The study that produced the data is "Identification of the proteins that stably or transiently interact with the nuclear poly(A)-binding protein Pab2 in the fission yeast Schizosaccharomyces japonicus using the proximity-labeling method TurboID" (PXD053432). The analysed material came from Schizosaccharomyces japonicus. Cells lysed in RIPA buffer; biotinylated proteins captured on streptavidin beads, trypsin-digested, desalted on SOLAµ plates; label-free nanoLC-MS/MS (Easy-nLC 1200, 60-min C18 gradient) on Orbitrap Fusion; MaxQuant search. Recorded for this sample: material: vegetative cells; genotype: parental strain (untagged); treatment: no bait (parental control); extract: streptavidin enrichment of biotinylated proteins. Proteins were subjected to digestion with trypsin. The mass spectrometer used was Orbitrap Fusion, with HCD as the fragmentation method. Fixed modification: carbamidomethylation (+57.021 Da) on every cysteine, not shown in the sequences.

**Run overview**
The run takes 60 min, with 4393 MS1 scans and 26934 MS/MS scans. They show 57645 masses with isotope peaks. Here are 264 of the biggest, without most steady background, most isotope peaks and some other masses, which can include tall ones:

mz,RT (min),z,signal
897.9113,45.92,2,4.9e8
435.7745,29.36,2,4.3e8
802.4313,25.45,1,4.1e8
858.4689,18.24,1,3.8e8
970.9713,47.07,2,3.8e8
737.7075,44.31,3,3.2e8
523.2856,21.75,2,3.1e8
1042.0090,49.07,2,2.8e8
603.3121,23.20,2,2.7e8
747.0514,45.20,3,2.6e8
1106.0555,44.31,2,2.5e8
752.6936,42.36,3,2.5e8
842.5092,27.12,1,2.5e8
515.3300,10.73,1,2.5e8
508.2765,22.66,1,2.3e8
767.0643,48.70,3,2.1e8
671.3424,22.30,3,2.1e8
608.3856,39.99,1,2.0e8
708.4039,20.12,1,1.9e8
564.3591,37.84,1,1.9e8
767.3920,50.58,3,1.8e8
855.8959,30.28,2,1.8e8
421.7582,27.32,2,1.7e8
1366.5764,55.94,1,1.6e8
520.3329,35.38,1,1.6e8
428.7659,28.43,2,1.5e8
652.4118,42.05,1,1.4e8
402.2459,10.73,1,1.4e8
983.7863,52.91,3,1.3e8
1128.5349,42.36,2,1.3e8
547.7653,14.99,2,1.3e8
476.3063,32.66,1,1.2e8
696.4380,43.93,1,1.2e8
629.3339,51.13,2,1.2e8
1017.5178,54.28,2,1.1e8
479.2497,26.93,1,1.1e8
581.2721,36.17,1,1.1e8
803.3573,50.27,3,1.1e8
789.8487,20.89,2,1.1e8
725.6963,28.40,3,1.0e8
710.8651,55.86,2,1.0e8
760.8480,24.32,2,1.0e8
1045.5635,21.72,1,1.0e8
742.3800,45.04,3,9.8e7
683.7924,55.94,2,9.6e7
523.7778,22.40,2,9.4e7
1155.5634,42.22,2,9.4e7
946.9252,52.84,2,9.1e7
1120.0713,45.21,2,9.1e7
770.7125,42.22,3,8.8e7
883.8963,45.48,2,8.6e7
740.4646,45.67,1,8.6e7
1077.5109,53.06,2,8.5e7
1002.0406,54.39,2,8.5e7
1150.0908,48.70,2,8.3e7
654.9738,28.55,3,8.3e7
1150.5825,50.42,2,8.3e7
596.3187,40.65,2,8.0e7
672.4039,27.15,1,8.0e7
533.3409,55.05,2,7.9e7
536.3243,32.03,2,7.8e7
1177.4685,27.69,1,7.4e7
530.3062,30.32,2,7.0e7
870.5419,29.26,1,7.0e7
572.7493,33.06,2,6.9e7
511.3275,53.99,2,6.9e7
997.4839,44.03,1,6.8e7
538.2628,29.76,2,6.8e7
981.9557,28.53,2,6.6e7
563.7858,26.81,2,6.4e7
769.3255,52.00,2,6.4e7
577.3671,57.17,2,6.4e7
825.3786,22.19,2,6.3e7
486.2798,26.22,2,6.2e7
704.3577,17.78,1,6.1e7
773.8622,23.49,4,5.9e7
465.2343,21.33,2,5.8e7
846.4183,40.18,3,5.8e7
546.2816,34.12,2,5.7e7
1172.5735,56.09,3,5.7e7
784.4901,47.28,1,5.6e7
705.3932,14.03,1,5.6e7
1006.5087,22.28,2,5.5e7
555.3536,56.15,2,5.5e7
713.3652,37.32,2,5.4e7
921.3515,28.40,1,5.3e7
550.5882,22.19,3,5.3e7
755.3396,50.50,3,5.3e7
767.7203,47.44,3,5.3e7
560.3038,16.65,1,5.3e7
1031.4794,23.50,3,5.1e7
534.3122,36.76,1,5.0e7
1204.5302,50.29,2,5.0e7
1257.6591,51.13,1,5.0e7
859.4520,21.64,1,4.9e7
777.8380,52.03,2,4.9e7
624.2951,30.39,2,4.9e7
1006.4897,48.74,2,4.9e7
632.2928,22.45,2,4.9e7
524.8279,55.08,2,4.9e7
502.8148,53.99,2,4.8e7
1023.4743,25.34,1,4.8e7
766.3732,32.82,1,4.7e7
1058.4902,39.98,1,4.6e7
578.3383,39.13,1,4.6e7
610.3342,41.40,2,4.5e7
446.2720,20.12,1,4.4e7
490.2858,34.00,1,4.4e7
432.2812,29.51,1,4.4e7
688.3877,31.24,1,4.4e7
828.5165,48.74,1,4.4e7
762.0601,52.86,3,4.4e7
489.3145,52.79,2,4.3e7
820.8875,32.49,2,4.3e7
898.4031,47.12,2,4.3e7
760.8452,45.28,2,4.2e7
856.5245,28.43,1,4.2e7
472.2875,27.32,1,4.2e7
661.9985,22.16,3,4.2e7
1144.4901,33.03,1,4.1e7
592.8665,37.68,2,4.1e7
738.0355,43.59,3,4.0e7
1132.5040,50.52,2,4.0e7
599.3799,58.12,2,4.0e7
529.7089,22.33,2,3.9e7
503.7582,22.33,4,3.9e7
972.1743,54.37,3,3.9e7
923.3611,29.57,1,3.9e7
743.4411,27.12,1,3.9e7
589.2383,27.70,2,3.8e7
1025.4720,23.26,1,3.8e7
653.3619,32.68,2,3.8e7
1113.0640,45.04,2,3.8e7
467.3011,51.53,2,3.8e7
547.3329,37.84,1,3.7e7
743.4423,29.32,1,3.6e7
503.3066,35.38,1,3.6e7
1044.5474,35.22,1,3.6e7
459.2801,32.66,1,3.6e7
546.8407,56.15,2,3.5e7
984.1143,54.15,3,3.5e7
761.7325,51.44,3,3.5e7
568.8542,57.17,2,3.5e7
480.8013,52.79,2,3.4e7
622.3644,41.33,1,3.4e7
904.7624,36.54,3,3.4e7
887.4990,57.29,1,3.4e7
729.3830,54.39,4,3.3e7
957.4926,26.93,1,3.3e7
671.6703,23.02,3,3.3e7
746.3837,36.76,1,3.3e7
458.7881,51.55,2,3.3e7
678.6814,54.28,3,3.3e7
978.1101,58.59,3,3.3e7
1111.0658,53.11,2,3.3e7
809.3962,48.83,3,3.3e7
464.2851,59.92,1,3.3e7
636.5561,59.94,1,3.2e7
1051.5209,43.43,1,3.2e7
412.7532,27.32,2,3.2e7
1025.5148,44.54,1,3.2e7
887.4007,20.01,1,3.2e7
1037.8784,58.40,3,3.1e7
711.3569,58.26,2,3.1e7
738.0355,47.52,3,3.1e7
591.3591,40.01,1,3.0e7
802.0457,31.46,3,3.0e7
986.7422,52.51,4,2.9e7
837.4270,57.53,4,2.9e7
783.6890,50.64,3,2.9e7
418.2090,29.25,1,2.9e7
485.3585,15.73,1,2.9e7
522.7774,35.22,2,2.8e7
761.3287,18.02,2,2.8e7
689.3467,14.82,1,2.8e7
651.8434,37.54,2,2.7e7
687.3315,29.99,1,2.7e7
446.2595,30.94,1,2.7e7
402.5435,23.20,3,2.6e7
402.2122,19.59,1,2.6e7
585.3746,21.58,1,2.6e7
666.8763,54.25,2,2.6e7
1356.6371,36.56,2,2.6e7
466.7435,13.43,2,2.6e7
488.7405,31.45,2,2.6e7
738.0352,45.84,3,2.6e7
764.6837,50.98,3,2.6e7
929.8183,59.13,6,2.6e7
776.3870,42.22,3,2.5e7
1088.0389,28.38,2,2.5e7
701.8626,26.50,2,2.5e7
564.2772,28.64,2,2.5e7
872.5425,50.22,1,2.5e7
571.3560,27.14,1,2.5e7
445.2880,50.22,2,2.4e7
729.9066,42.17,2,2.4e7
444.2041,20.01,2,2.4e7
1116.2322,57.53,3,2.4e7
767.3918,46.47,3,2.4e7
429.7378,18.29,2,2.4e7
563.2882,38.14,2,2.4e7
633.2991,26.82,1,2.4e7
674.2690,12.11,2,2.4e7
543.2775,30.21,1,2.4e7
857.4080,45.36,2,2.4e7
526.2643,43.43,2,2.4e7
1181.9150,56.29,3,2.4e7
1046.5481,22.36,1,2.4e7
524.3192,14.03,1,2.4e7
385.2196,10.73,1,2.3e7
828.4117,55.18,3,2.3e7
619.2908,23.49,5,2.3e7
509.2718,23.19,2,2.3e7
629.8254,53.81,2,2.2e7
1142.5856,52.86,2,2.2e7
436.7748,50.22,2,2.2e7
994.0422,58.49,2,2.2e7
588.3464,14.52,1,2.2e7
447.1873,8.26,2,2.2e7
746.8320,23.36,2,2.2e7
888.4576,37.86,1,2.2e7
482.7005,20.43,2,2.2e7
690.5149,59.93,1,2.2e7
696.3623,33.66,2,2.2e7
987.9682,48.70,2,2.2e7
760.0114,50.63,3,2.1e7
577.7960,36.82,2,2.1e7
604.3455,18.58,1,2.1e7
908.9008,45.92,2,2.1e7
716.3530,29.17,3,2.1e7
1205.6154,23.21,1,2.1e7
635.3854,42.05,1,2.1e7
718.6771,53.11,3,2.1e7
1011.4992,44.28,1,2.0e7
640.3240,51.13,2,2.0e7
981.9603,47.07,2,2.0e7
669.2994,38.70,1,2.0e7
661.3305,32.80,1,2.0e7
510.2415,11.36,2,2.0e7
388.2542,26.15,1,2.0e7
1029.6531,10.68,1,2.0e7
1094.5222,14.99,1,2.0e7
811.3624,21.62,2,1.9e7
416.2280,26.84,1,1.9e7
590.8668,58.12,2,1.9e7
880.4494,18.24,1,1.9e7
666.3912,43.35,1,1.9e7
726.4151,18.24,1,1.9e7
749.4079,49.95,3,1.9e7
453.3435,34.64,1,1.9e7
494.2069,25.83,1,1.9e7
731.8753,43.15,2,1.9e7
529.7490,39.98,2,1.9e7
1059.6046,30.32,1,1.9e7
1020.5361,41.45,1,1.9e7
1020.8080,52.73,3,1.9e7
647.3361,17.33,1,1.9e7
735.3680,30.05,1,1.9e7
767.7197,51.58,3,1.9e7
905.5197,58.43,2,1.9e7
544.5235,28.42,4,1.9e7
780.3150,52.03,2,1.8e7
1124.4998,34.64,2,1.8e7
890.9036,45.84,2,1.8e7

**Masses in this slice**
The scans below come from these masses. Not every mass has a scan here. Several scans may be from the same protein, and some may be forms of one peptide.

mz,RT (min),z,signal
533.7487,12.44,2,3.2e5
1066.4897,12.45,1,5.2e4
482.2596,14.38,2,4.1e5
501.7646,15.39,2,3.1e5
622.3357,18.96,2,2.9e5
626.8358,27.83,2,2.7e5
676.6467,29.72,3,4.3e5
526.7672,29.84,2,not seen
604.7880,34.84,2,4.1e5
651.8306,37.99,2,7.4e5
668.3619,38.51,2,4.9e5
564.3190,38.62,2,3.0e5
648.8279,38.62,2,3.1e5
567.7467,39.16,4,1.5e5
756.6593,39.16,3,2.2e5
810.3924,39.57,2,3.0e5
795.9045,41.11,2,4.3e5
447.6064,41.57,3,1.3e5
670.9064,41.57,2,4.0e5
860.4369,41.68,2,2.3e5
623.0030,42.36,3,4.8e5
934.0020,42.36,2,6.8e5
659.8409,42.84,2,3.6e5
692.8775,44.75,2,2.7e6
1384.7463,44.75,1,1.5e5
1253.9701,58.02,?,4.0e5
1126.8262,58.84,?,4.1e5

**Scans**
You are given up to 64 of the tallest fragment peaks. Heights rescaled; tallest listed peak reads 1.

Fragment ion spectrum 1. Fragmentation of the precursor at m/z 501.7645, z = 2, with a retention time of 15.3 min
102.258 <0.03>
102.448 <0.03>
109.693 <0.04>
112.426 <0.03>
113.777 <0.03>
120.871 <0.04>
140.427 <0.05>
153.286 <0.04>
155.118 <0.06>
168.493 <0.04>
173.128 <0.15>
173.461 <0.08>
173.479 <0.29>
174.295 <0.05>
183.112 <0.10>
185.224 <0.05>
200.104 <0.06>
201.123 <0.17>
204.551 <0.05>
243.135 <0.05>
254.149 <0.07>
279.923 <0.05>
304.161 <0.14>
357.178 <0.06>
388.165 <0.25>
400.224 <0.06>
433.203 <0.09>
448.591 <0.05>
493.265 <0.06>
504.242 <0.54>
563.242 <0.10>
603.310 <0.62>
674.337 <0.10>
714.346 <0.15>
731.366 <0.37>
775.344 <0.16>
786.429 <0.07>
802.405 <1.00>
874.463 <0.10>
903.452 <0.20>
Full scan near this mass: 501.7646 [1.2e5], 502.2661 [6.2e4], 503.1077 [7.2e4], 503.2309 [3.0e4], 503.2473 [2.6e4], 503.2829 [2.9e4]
Explained peaks: a2 (173.128); b2-18 (183.112); AQ internal (200.104); b2 (201.123); b3-18 (254.149); y2 (304.161); y6-18^2 (357.178); y3 (433.203); y4 (504.242); y5 (603.310); y6-17 (714.346); y6 (731.366); y7 (802.405); y8 (903.452)
Candidate sequences: {"VTAQVAEER": 0.99}
Source protein: Eukaryotic translation initiation factor 3 subunit B (tif302, B6K7M8)

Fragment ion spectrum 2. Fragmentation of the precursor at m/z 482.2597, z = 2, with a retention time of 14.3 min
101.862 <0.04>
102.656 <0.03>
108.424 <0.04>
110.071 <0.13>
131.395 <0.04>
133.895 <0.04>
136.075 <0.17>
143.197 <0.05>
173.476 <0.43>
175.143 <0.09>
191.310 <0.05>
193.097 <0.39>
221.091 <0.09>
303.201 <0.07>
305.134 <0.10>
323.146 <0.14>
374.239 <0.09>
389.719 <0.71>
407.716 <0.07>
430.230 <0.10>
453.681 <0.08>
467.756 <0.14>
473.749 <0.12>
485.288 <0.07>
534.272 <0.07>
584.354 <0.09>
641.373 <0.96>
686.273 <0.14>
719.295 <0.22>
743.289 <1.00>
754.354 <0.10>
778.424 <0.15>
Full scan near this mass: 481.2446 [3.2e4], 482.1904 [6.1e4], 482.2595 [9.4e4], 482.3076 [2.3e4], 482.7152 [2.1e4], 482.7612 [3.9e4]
Explained peaks: H immonium (110.071); b3-18 (305.134); b3 (323.146); y7^2 (389.719); parent-17^2 (473.749); y4 (485.288); y5 (584.354); y6 (641.373); y7 (778.424)
Candidate sequences: {"NAHGVNVPR": 0.99}
Source protein: UTP--glucose-1-phosphate uridylyltransferase (fyu1, B6JXG2)

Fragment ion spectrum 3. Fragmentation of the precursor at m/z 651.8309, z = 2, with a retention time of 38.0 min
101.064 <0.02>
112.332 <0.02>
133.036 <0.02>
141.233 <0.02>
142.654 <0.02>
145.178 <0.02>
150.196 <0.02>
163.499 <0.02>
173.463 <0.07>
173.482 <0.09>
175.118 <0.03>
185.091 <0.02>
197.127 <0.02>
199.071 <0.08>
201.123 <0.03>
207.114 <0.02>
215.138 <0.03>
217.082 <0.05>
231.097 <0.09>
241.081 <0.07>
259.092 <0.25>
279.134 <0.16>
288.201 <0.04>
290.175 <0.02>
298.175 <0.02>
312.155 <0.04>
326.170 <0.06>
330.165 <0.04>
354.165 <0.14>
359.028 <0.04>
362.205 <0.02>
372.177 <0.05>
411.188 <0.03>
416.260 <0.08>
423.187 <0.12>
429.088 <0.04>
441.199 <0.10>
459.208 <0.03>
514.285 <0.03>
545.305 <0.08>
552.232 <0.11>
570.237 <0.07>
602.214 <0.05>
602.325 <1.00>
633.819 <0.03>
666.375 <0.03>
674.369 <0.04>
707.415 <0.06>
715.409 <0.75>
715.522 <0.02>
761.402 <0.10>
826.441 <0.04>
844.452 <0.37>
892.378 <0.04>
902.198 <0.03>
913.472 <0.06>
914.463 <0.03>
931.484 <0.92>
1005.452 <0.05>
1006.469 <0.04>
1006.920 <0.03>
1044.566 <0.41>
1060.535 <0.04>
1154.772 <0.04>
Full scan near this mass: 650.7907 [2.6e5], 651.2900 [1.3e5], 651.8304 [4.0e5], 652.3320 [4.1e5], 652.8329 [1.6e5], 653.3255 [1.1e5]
Explained peaks: y1 (175.118); SE-18 internal (199.071); LS internal (201.123); SE internal (217.082); a2 (231.097); b2-18 (241.081); b2 (259.092); y2 (288.201); ELS-18 internal (312.155); ELS internal (330.165); b3-18 (354.165); b3 (372.177); y3 (416.260); b4-18 (441.199); b4 (459.208); y4 (545.305); b5-18 (570.237); y5 (602.325); y6 (715.409); y7-18 (826.441); y7 (844.452); y8-18 (913.472); y8-17 (914.463); y8 (931.484); y9 (1044.566)
Candidate sequences: {"EELSELGEQIR": 0.99}
Source protein: Adenosine 5'-monophosphoramidase (hnt1, B6K043)

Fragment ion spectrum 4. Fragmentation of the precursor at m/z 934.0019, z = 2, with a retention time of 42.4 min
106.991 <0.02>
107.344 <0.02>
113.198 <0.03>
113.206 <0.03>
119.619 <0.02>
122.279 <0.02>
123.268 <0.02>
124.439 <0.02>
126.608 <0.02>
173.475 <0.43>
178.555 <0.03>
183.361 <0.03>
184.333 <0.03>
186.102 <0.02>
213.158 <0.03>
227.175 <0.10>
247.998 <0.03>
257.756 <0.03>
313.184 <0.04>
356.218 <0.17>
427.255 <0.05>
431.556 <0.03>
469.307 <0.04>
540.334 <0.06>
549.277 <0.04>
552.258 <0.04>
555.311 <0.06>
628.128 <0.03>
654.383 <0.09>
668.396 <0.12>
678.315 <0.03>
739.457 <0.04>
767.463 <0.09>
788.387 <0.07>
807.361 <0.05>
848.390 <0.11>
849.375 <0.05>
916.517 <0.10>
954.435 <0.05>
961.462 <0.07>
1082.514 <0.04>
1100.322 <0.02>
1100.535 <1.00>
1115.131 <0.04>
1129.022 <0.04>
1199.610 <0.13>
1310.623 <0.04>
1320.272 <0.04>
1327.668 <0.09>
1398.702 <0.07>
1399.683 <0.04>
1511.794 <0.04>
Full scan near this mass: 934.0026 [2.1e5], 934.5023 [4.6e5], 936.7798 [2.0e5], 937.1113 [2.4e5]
Explained peaks: b2 (227.175); IAQ internal (313.184); b3 (356.218); LEIA internal (427.255); b4 (469.307); b5 (540.334); PSQHV internal (549.277); y4 (552.258); b6 (668.396); PSQHVE internal (678.315); b7 (767.463); y6 (788.387); y9-18 (1082.514); y9 (1100.535); y10 (1199.610); y11-17 (1310.623); y11 (1327.668); y12 (1398.702); y13 (1511.794)
Candidate sequences: {"LLEIAQVPSQHVEEFK": 0.99}
Source protein: UTP--glucose-1-phosphate uridylyltransferase (fyu1, B6JXG2)

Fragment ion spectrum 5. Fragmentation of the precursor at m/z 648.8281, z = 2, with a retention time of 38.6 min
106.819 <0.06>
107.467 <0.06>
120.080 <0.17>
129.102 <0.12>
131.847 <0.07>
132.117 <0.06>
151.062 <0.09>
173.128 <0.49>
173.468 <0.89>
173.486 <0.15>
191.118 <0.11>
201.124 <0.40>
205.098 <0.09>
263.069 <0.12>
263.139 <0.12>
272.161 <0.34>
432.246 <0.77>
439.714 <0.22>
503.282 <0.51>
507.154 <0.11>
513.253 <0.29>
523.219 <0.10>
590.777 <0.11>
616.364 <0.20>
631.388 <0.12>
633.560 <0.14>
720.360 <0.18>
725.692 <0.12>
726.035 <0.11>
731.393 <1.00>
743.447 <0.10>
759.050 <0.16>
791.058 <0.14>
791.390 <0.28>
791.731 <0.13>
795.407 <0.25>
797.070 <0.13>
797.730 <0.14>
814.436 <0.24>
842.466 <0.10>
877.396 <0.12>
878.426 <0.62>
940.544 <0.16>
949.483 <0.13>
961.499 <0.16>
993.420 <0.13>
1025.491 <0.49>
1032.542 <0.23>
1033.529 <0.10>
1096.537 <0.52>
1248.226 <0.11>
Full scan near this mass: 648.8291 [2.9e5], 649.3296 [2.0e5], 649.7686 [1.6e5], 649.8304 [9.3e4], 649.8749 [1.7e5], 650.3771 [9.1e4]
Explained peaks: F immonium (120.080); y1-18 (129.102); a2 (173.128); b2 (201.124); M[Oxidation]D internal (263.069); b3 (272.161); y4 (432.246); y8^2 (439.714); y5 (503.282); y9^2 (513.253); FM[Oxidation]DI internal (523.219); y6 (616.364); y7 (731.393); y8-64 (814.436); y8 (878.426); y9-64 (961.499); y9 (1025.491); y10-64 (1032.542); y10 (1096.537)
Candidate sequences: {"SLAFM[Oxidation]DIAPTSK": 0.99}
Source protein: Adenosine 5'-monophosphoramidase (hnt1, B6K043)

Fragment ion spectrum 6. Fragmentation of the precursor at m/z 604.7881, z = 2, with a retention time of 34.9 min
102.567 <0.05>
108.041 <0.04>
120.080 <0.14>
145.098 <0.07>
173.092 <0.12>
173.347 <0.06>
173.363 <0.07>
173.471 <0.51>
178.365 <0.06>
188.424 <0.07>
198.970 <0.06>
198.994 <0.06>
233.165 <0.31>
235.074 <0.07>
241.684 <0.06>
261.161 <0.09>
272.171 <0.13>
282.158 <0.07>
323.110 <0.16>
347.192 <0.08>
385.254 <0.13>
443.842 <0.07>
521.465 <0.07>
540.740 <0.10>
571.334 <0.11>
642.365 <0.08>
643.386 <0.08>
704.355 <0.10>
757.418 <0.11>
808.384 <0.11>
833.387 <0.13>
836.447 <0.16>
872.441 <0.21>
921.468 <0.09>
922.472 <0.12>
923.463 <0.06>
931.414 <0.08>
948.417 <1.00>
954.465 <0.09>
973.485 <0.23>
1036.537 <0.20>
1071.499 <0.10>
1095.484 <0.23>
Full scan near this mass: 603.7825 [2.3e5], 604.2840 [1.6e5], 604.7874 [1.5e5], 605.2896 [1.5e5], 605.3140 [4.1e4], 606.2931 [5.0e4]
Explained peaks: F immonium (120.080); a2 (233.165); b2 (261.161); y3 (347.192); y6 (704.355); y7 (833.387); y8 (948.417); y9 (1095.484)
Candidate sequences: {"LFDEEDIAEK": 0.99}
Source protein: Eukaryotic translation initiation factor 3 subunit B (tif302, B6K7M8)

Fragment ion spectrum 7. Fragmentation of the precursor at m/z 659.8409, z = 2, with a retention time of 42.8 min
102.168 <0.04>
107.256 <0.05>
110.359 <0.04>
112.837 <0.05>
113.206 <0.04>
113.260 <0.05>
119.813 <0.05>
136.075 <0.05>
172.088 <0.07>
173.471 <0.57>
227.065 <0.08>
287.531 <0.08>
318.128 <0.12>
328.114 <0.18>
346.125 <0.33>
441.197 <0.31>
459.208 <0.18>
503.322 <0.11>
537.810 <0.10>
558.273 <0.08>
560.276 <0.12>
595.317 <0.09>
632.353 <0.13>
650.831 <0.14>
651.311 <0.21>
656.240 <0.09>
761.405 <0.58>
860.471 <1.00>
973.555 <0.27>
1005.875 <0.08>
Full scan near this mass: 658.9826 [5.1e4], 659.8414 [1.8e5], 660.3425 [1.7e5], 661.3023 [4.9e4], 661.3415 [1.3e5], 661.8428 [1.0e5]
Explained peaks: b2-18 (227.065); a3 (318.128); b3-18 (328.114); b3 (346.125); b4-18 (441.197); b4 (459.208); y4 (503.322); y9^2 (537.810); b5 (558.273); y10^2 (595.317); y5 (632.353); parent-18^2 (650.831); y6 (761.405); y7 (860.471); y8 (973.555)
Candidate sequences: {"[Acetyl]-SDTLVEELKDK": 0.99}
Source protein: Eukaryotic translation initiation factor 3 subunit B (tif302, B6K7M8)

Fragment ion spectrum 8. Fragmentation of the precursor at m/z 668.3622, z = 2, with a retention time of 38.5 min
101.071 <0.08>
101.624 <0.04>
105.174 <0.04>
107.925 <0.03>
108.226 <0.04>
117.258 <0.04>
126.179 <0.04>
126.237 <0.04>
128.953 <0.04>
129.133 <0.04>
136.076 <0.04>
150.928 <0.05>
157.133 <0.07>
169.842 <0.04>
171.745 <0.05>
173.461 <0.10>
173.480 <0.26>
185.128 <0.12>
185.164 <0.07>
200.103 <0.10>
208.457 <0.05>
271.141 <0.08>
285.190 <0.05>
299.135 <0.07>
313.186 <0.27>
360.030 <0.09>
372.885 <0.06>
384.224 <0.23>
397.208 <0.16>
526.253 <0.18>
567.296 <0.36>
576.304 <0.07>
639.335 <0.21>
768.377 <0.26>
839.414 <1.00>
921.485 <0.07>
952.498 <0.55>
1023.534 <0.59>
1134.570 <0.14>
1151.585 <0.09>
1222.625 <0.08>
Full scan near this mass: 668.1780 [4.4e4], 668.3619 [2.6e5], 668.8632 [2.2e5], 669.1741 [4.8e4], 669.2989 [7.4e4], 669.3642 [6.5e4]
Explained peaks: Q immonium (101.071); Y immonium (136.076); a2 (157.133); b2 (185.128); AQ internal (200.103); AQA internal (271.141); a3 (285.190); b3 (313.186); b4 (384.224); y3 (397.208); y4 (526.253); y10-18^2 (567.296); y10^2 (576.304); y5 (639.335); y6 (768.377); y7 (839.414); y8 (952.498); y9 (1023.534); y10-17 (1134.570); y10 (1151.585); y11 (1222.625)
Candidate sequences: {"LAQAIAEIEYSK": 0.99}
Source protein: Guanylate kinase (guk1, B6K7X5)

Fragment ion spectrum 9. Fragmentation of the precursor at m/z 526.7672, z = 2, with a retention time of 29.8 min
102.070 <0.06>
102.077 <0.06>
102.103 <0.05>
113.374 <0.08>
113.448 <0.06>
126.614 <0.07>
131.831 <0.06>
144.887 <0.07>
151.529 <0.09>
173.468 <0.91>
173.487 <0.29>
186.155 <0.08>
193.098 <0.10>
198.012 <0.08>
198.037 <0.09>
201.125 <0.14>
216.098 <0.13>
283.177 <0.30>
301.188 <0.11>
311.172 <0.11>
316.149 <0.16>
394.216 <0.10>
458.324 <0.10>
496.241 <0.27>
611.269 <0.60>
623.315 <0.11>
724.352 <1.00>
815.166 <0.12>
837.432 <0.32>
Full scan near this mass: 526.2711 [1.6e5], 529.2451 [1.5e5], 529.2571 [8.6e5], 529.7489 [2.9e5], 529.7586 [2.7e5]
Explained peaks: b3 (216.098); b4-18 (311.172); y3-17 (316.149); y4 (496.241); y5 (611.269); y6 (724.352); y7 (837.432)
Candidate sequences: {"GGTLIDYEGK": 0.90}
Source protein: UTP--glucose-1-phosphate uridylyltransferase (fyu1, B6JXG2)

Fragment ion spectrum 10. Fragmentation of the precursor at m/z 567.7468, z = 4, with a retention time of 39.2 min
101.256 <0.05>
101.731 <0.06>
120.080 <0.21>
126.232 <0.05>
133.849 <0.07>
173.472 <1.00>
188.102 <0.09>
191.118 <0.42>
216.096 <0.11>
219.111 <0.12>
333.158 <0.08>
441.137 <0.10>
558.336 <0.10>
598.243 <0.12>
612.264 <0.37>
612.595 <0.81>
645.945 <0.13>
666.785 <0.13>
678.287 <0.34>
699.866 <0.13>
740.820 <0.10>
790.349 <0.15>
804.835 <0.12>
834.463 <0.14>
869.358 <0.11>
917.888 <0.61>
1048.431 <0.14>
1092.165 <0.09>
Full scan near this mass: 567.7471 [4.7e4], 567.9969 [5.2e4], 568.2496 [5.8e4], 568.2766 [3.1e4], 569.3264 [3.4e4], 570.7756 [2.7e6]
Explained peaks: F immonium (120.080); NT-28 internal (188.102); a2 (191.118); NT internal (216.096); b2 (219.111); b3 (333.158); y9^2 (598.243); y14^3 (612.264); y15^3 (645.945); y10^2 (666.785); y6 (790.349); y12^2 (804.835); y13^2 (869.358); y14^2 (917.888); y8 (1048.431)
Candidate sequences: {"AFNTPEEFHFEEGEYHER": 0.99}
Source protein: Eukaryotic translation initiation factor 3 subunit B (tif302, B6K7M8)

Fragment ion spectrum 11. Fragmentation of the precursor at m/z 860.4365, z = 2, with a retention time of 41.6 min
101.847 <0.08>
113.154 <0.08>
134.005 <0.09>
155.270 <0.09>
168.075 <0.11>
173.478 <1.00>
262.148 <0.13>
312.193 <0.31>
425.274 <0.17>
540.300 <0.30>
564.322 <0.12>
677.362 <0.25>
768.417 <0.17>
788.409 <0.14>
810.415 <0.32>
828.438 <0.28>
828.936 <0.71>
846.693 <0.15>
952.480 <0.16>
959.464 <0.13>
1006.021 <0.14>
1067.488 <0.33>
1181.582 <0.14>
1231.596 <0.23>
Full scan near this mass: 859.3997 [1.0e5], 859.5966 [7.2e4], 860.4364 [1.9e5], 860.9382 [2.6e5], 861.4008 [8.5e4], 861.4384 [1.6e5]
Explained peaks: b3 (312.193); b4 (425.274); b5 (540.300); y6 (677.362); b7 (768.417); y7-17 (788.409); parent-64^2 (828.438); y9 (1067.488); b11-18 (1181.582); y11-64 (1231.596)
Candidate sequences: {"TPLLDIDM[Oxidation]QGVM[Oxidation]QVK": 0.90}
Source protein: Guanylate kinase (guk1, B6K7X5)

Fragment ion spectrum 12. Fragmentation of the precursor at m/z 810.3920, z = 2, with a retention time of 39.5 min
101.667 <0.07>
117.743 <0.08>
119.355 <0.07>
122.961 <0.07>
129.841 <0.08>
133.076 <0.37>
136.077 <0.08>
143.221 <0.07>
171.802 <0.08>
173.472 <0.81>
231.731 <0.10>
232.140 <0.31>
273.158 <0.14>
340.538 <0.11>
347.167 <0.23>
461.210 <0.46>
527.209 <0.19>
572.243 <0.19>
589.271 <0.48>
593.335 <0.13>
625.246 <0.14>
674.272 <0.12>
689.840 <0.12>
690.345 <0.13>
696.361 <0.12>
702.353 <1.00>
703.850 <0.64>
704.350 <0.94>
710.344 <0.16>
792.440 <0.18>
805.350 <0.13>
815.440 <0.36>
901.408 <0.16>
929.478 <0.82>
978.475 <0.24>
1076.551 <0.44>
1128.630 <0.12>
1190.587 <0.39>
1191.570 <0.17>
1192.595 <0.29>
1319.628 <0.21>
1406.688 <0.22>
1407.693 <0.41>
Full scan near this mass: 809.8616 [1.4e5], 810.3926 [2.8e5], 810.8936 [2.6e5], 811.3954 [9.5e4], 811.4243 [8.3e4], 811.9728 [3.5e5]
Explained peaks: y2 (232.140); y3 (347.167); y4 (461.210); b6-17 (527.209); y5-17 (572.243); y5 (589.271); b7-17 (674.272); y6 (702.353); b8 (805.350); y7 (815.440); b9-17 (901.408); y8 (929.478); y9 (1076.551); y10 (1190.587); y11 (1319.628)
Candidate sequences: {"ATGAENFNILQNN[Deamidated]GR": 0.98}
Source protein: Adenosine 5'-monophosphoramidase (hnt1, B6K043)

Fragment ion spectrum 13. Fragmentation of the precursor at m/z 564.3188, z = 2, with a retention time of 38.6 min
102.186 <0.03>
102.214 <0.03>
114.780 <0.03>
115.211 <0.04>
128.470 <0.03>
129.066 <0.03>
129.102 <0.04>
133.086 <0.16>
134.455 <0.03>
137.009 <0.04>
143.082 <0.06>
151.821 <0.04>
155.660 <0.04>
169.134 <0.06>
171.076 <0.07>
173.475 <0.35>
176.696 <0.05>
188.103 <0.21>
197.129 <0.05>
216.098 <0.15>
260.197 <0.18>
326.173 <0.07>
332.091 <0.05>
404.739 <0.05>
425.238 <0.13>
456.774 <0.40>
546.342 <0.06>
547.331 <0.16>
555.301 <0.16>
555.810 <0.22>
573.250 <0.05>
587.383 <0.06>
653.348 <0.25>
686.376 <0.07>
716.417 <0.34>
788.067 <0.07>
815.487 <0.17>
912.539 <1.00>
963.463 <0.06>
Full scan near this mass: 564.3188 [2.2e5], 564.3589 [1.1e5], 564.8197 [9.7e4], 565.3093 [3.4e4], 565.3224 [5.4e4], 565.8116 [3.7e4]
Explained peaks: y1-18 (129.102); PV-28 internal (169.134); a2 (188.103); PV internal (197.129); b2 (216.098); y2 (260.197); PVE internal (326.173); PVEV internal (425.238); y8^2 (456.774); parent-17^2 (555.810); PVEVID internal (653.348); y6 (716.417); y7 (815.487); y8 (912.539)
Candidate sequences: {"NTPVEVIDLK": 0.99}
Source protein: Eukaryotic translation initiation factor 3 subunit B (tif302, B6K7M8)

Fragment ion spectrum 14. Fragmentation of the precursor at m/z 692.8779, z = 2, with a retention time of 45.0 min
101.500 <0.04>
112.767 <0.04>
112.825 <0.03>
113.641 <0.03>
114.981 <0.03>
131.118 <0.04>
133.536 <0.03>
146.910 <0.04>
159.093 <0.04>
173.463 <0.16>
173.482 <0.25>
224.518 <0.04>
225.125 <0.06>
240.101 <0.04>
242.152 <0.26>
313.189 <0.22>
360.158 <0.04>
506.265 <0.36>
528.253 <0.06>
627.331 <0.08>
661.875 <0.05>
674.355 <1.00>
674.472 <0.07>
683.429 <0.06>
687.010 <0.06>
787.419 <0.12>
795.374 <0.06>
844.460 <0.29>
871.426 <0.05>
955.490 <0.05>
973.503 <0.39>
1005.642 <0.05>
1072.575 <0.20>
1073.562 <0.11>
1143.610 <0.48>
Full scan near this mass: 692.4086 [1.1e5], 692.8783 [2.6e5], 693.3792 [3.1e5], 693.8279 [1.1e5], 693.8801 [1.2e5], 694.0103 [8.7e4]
Explained peaks: b2-17 (225.125); b2 (242.152); b3 (313.189); PFD internal (360.158); y4 (506.265); y12-18^2 (627.331); y6 (674.355); y8 (844.460); y9-18 (955.490); y9 (973.503); y10 (1072.575); y11 (1143.610)
Candidate sequences: {"LQAVEGIPAPFDK": 0.99}
Source protein: 60S ribosomal protein L13/L16 (rpl16a, B6K631)

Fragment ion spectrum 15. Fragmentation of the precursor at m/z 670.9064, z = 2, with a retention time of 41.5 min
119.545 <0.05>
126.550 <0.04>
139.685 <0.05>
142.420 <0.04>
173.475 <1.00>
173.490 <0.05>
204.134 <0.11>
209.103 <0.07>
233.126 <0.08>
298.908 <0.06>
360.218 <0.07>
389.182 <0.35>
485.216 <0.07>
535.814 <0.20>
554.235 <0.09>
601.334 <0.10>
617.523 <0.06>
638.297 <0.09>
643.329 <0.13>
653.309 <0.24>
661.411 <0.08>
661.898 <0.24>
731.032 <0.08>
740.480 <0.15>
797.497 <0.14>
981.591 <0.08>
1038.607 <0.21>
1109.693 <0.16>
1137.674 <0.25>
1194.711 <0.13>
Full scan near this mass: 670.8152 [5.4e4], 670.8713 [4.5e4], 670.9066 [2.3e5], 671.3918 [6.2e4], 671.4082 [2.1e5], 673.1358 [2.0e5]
Explained peaks: y2 (204.134); y4 (360.218); FGPS internal (389.182); y11-17^2 (535.814); y7 (601.334); parent-18^2 (661.898); b6 (740.480); b7 (797.497); b9 (981.591); b10 (1038.607); b11 (1137.674); b12 (1194.711)
Candidate sequences: {"RPIILFGPSGVGK": 0.99}
Source protein: Guanylate kinase (guk1, B6K7X5)

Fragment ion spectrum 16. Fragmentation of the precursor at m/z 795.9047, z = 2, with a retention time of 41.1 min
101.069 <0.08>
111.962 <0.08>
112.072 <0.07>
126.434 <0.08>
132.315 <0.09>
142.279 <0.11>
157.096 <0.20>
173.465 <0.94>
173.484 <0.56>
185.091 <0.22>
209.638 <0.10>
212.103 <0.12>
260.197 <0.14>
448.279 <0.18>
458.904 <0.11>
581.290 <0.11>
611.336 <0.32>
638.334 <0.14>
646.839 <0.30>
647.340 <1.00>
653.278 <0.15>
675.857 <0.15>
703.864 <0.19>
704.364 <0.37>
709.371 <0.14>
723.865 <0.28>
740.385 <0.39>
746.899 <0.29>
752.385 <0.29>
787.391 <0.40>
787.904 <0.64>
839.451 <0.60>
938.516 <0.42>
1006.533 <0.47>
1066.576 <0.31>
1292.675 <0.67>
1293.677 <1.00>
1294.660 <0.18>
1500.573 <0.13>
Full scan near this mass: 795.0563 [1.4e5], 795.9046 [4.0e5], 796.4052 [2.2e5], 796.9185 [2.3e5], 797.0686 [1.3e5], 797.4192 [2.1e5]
Explained peaks: Q immonium (101.069); a2 (157.096); b2 (185.091); PN internal (212.103); y2 (260.197); y4 (448.279); y5 (611.336); y11-17^2 (638.334); y11^2 (646.839); b6 (653.278); y12^2 (703.864); y6 (740.385); y13^2 (752.385); parent-17^2 (787.391); y7 (839.451); y8 (938.516); y9 (1066.576); y11 (1292.675); y11+i (1293.677)
Candidate sequences: {"SPNPEQVVEYSTLK": 0.99}
Source protein: UTP--glucose-1-phosphate uridylyltransferase (fyu1, B6JXG2)

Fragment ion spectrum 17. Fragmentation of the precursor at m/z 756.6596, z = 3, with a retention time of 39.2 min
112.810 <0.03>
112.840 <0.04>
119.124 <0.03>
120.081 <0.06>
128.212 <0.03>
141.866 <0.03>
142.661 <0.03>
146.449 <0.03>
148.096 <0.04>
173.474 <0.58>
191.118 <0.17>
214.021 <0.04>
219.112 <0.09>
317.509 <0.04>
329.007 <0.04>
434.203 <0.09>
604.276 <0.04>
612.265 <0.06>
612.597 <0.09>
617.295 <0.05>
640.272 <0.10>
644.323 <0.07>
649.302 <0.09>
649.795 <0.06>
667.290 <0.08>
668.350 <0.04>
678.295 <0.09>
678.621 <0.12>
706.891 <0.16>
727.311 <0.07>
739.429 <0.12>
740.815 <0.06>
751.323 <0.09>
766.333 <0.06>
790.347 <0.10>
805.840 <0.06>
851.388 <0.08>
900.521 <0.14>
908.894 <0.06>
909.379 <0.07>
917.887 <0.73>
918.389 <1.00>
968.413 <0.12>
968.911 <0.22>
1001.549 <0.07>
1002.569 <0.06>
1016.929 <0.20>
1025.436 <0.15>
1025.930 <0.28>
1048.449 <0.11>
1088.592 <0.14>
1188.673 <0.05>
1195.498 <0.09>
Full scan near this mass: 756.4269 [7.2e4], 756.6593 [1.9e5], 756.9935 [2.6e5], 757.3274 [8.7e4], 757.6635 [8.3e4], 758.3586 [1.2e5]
The same neutral mass as scan 10, at another charge and at about the same time. Recurring here: scan 10's b2, y6 and y14^2.
Explained peaks: F immonium (120.081); a2 (191.118); b2 (219.112); b4 (434.203); y4 (604.276); PEEFH internal (640.272); y6 (790.347); y14-17^2 (909.379); y14^2 (917.887); b8-18 (918.389); y15^2 (968.413); y15^2+i (968.911); y16-17^2 (1016.929); y16^2 (1025.436); y16^2+i (1025.930); y9 (1195.498)
Candidate sequences: {"AFNTPEEFHFEEGEYHER": 0.90}
Source protein: Eukaryotic translation initiation factor 3 subunit B (tif302, B6K7M8)

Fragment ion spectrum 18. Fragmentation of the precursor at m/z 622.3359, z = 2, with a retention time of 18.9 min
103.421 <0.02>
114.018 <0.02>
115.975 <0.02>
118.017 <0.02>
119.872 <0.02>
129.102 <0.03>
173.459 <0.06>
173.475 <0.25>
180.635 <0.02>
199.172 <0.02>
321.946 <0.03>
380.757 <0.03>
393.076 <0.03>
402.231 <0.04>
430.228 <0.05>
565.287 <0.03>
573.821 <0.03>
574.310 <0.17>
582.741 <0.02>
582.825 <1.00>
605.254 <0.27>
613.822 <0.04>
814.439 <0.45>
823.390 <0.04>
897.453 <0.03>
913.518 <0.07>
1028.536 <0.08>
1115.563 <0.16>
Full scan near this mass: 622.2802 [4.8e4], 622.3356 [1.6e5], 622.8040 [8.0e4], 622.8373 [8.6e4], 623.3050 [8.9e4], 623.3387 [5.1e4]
Explained peaks: a4 (402.231); b4 (430.228); parent-17^2 (613.822); y7 (814.439); y8 (913.518); y9 (1028.536); y10 (1115.563)
Candidate sequences: {"KSDVPEQVVSR": 0.90}
Source protein: Eukaryotic translation initiation factor 3 subunit B (tif302, B6K7M8)

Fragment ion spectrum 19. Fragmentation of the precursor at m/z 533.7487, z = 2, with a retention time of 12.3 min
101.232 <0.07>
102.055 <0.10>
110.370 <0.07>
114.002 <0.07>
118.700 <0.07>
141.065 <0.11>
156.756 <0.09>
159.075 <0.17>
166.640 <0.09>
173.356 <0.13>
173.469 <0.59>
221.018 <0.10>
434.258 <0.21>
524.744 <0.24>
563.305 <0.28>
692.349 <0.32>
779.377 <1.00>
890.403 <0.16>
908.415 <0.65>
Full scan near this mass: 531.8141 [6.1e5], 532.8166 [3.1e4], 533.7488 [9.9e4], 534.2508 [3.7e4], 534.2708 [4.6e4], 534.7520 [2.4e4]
Explained peaks: E immonium (102.055); b2-18 (141.065); b2 (159.075); y4 (434.258); parent-18^2 (524.744); y5 (563.305); y6 (692.349); y7 (779.377); y8-18 (890.403); y8 (908.415)
Candidate sequences: {"GTESEESISK": 0.99}
Source protein: Guanylate kinase (guk1, B6K7X5)

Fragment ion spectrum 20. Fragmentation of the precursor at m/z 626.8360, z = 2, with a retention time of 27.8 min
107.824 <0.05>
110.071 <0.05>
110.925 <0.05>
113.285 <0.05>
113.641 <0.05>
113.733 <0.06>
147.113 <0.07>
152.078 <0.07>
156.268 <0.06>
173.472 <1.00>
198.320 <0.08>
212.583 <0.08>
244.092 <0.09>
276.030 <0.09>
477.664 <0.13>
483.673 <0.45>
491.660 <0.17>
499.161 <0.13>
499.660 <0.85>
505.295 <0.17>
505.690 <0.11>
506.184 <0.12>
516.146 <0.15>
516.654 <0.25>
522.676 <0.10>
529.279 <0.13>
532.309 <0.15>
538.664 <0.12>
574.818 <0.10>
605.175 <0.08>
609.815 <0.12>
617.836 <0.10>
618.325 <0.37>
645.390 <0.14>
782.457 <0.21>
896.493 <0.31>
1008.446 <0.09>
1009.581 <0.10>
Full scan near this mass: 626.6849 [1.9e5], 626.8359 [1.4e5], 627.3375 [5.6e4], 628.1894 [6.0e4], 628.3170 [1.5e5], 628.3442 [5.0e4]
Explained peaks: H immonium (110.071); y1 (147.113); b2 (244.092); y9^2 (505.295); y5 (532.309); parent-18^2 (617.836); parent-17^2 (618.325); y6 (645.390); y7 (782.457); y8 (896.493); y9 (1009.581)
Candidate sequences: {"NELNHLANTVK": 0.99}
Source protein: UTP--glucose-1-phosphate uridylyltransferase (fyu1, B6JXG2)

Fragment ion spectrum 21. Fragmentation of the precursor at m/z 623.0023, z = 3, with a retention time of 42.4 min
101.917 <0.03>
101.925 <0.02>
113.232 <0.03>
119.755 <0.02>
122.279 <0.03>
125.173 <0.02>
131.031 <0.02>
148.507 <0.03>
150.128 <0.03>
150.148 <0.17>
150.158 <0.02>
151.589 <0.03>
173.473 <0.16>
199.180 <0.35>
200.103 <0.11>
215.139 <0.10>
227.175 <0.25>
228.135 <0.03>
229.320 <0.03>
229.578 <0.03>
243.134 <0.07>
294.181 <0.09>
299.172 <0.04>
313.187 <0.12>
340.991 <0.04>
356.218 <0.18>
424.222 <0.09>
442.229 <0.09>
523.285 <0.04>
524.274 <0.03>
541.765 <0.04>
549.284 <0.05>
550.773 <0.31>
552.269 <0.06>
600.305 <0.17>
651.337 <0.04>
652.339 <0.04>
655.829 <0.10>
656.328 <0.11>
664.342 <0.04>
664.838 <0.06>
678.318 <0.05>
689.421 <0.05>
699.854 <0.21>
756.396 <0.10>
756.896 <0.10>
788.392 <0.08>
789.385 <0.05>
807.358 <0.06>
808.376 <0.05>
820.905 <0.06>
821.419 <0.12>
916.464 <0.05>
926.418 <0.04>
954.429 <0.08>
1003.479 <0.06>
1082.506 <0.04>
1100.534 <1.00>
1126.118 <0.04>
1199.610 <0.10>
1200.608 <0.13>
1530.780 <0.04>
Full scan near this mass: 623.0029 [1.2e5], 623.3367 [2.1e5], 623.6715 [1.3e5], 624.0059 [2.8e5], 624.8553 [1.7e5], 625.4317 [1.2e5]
Same neutral mass as scan 4, in a different charge state and at about the same time. The peaks in common include scan 4's b2, b3, y4, y6, y9 and y10.
Explained peaks: a2 (199.180); AQ internal (200.103); LE-28 internal (215.139); b2 (227.175); QV internal (228.135); LE internal (243.134); y2 (294.181); AQV internal (299.172); IAQ internal (313.187); b3 (356.218); EIAQ internal (442.229); y9-18^2 (541.765); y9^2 (550.773); y4 (552.269); y10^2 (600.305); y5 (651.337); y11-17^2 (655.829); y11-17^2+i (656.328); y11^2 (664.342); PSQHVE internal (678.318); y12^2 (699.854); y13^2 (756.396); y13^2+i (756.896); y6 (788.392); y14^2 (820.905); y7 (916.464); y8 (1003.479); y9 (1100.534); y10 (1199.610); y10+i (1200.608)
Candidate sequences: {"LLEIAQVPSQHVEEFK": 0.99}
Source protein: UTP--glucose-1-phosphate uridylyltransferase (fyu1, B6JXG2)

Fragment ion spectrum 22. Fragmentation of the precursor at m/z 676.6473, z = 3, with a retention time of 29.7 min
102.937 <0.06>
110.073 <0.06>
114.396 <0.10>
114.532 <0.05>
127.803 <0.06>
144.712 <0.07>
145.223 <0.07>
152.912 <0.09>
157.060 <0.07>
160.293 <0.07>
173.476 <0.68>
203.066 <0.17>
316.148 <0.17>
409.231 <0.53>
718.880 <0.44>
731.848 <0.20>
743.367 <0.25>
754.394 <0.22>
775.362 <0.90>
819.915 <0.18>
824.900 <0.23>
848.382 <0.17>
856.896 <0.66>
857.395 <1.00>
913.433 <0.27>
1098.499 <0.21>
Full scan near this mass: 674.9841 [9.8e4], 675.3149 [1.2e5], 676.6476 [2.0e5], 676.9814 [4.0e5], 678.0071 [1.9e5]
Explained peaks: H immonium (110.073); b2 (203.066); b3 (316.148); y3 (409.231); y12^2 (731.848); y13-64^2 (743.367); y13^2 (775.362); y14-64^2 (824.900); y14-17^2 (848.382); y14^2 (856.896); y14^2+i (857.395); y9 (1098.499)
Candidate sequences: {"SDLYSINHGQLEM[Oxidation]DPHR": 0.90}
Source protein: UTP--glucose-1-phosphate uridylyltransferase (fyu1, B6JXG2)

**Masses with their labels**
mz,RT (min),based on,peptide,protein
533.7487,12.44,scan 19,GTESEESISK,guk1
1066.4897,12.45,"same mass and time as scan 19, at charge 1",GTESEESISK,guk1
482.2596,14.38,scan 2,NAHGVNVPR,fyu1
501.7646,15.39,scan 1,VTAQVAEER,tif302
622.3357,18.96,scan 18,KSDVPEQVVSR,tif302
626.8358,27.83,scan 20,NELNHLANTVK,fyu1
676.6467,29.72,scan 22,SDLYSINHGQLEM[Oxidation]DPHR,fyu1
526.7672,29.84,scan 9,GGTLIDYEGK,fyu1
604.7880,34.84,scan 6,LFDEEDIAEK,tif302
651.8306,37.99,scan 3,EELSELGEQIR,hnt1
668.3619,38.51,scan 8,LAQAIAEIEYSK,guk1
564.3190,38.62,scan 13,NTPVEVIDLK,tif302
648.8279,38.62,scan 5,SLAFM[Oxidation]DIAPTSK,hnt1
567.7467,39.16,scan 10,AFNTPEEFHFEEGEYHER,tif302
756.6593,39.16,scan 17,AFNTPEEFHFEEGEYHER,tif302
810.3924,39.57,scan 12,ATGAENFNILQNN[Deamidated]GR,hnt1
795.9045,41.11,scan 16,SPNPEQVVEYSTLK,fyu1
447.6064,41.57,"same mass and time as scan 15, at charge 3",RPIILFGPSGVGK,guk1
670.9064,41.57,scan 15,RPIILFGPSGVGK,guk1
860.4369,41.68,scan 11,TPLLDIDM[Oxidation]QGVM[Oxidation]QVK,guk1
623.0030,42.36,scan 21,LLEIAQVPSQHVEEFK,fyu1
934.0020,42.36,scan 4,LLEIAQVPSQHVEEFK,fyu1
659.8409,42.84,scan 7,[Acetyl]-SDTLVEELKDK,tif302
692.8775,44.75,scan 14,LQAVEGIPAPFDK,rpl16a
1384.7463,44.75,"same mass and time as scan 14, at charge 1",LQAVEGIPAPFDK,rpl16a
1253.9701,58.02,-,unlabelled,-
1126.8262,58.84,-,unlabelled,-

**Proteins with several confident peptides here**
- Scans 1, 6, 7, 10, 13, 17 and 18: 6 peptides of Eukaryotic translation initiation factor 3 subunit B (tif302, B6K7M8). These scans cover residues 2-12, 133-150, 181-191, 445-454, 646-655 and 680-688 of its 723 residues.
- Scans 2, 4, 9, 16, 20, 21 and 22: 6 peptides of UTP--glucose-1-phosphate uridylyltransferase (fyu1, B6JXG2). These scans cover residues 36-46, 85-98, 287-296, 299-314, 379-387 and 404-420 of its 506 residues.
- Scans 3, 5 and 12: 3 peptides of Adenosine 5'-monophosphoramidase (hnt1, B6K043). These scans cover residues 24-35, 70-84 and 119-129 of its 133 residues.
- Scans 8, 11, 15 and 19: 4 peptides of Guanylate kinase (guk1, B6K7X5). These scans cover residues 6-18, 98-112, 139-148 and 150-161 of its 190 residues.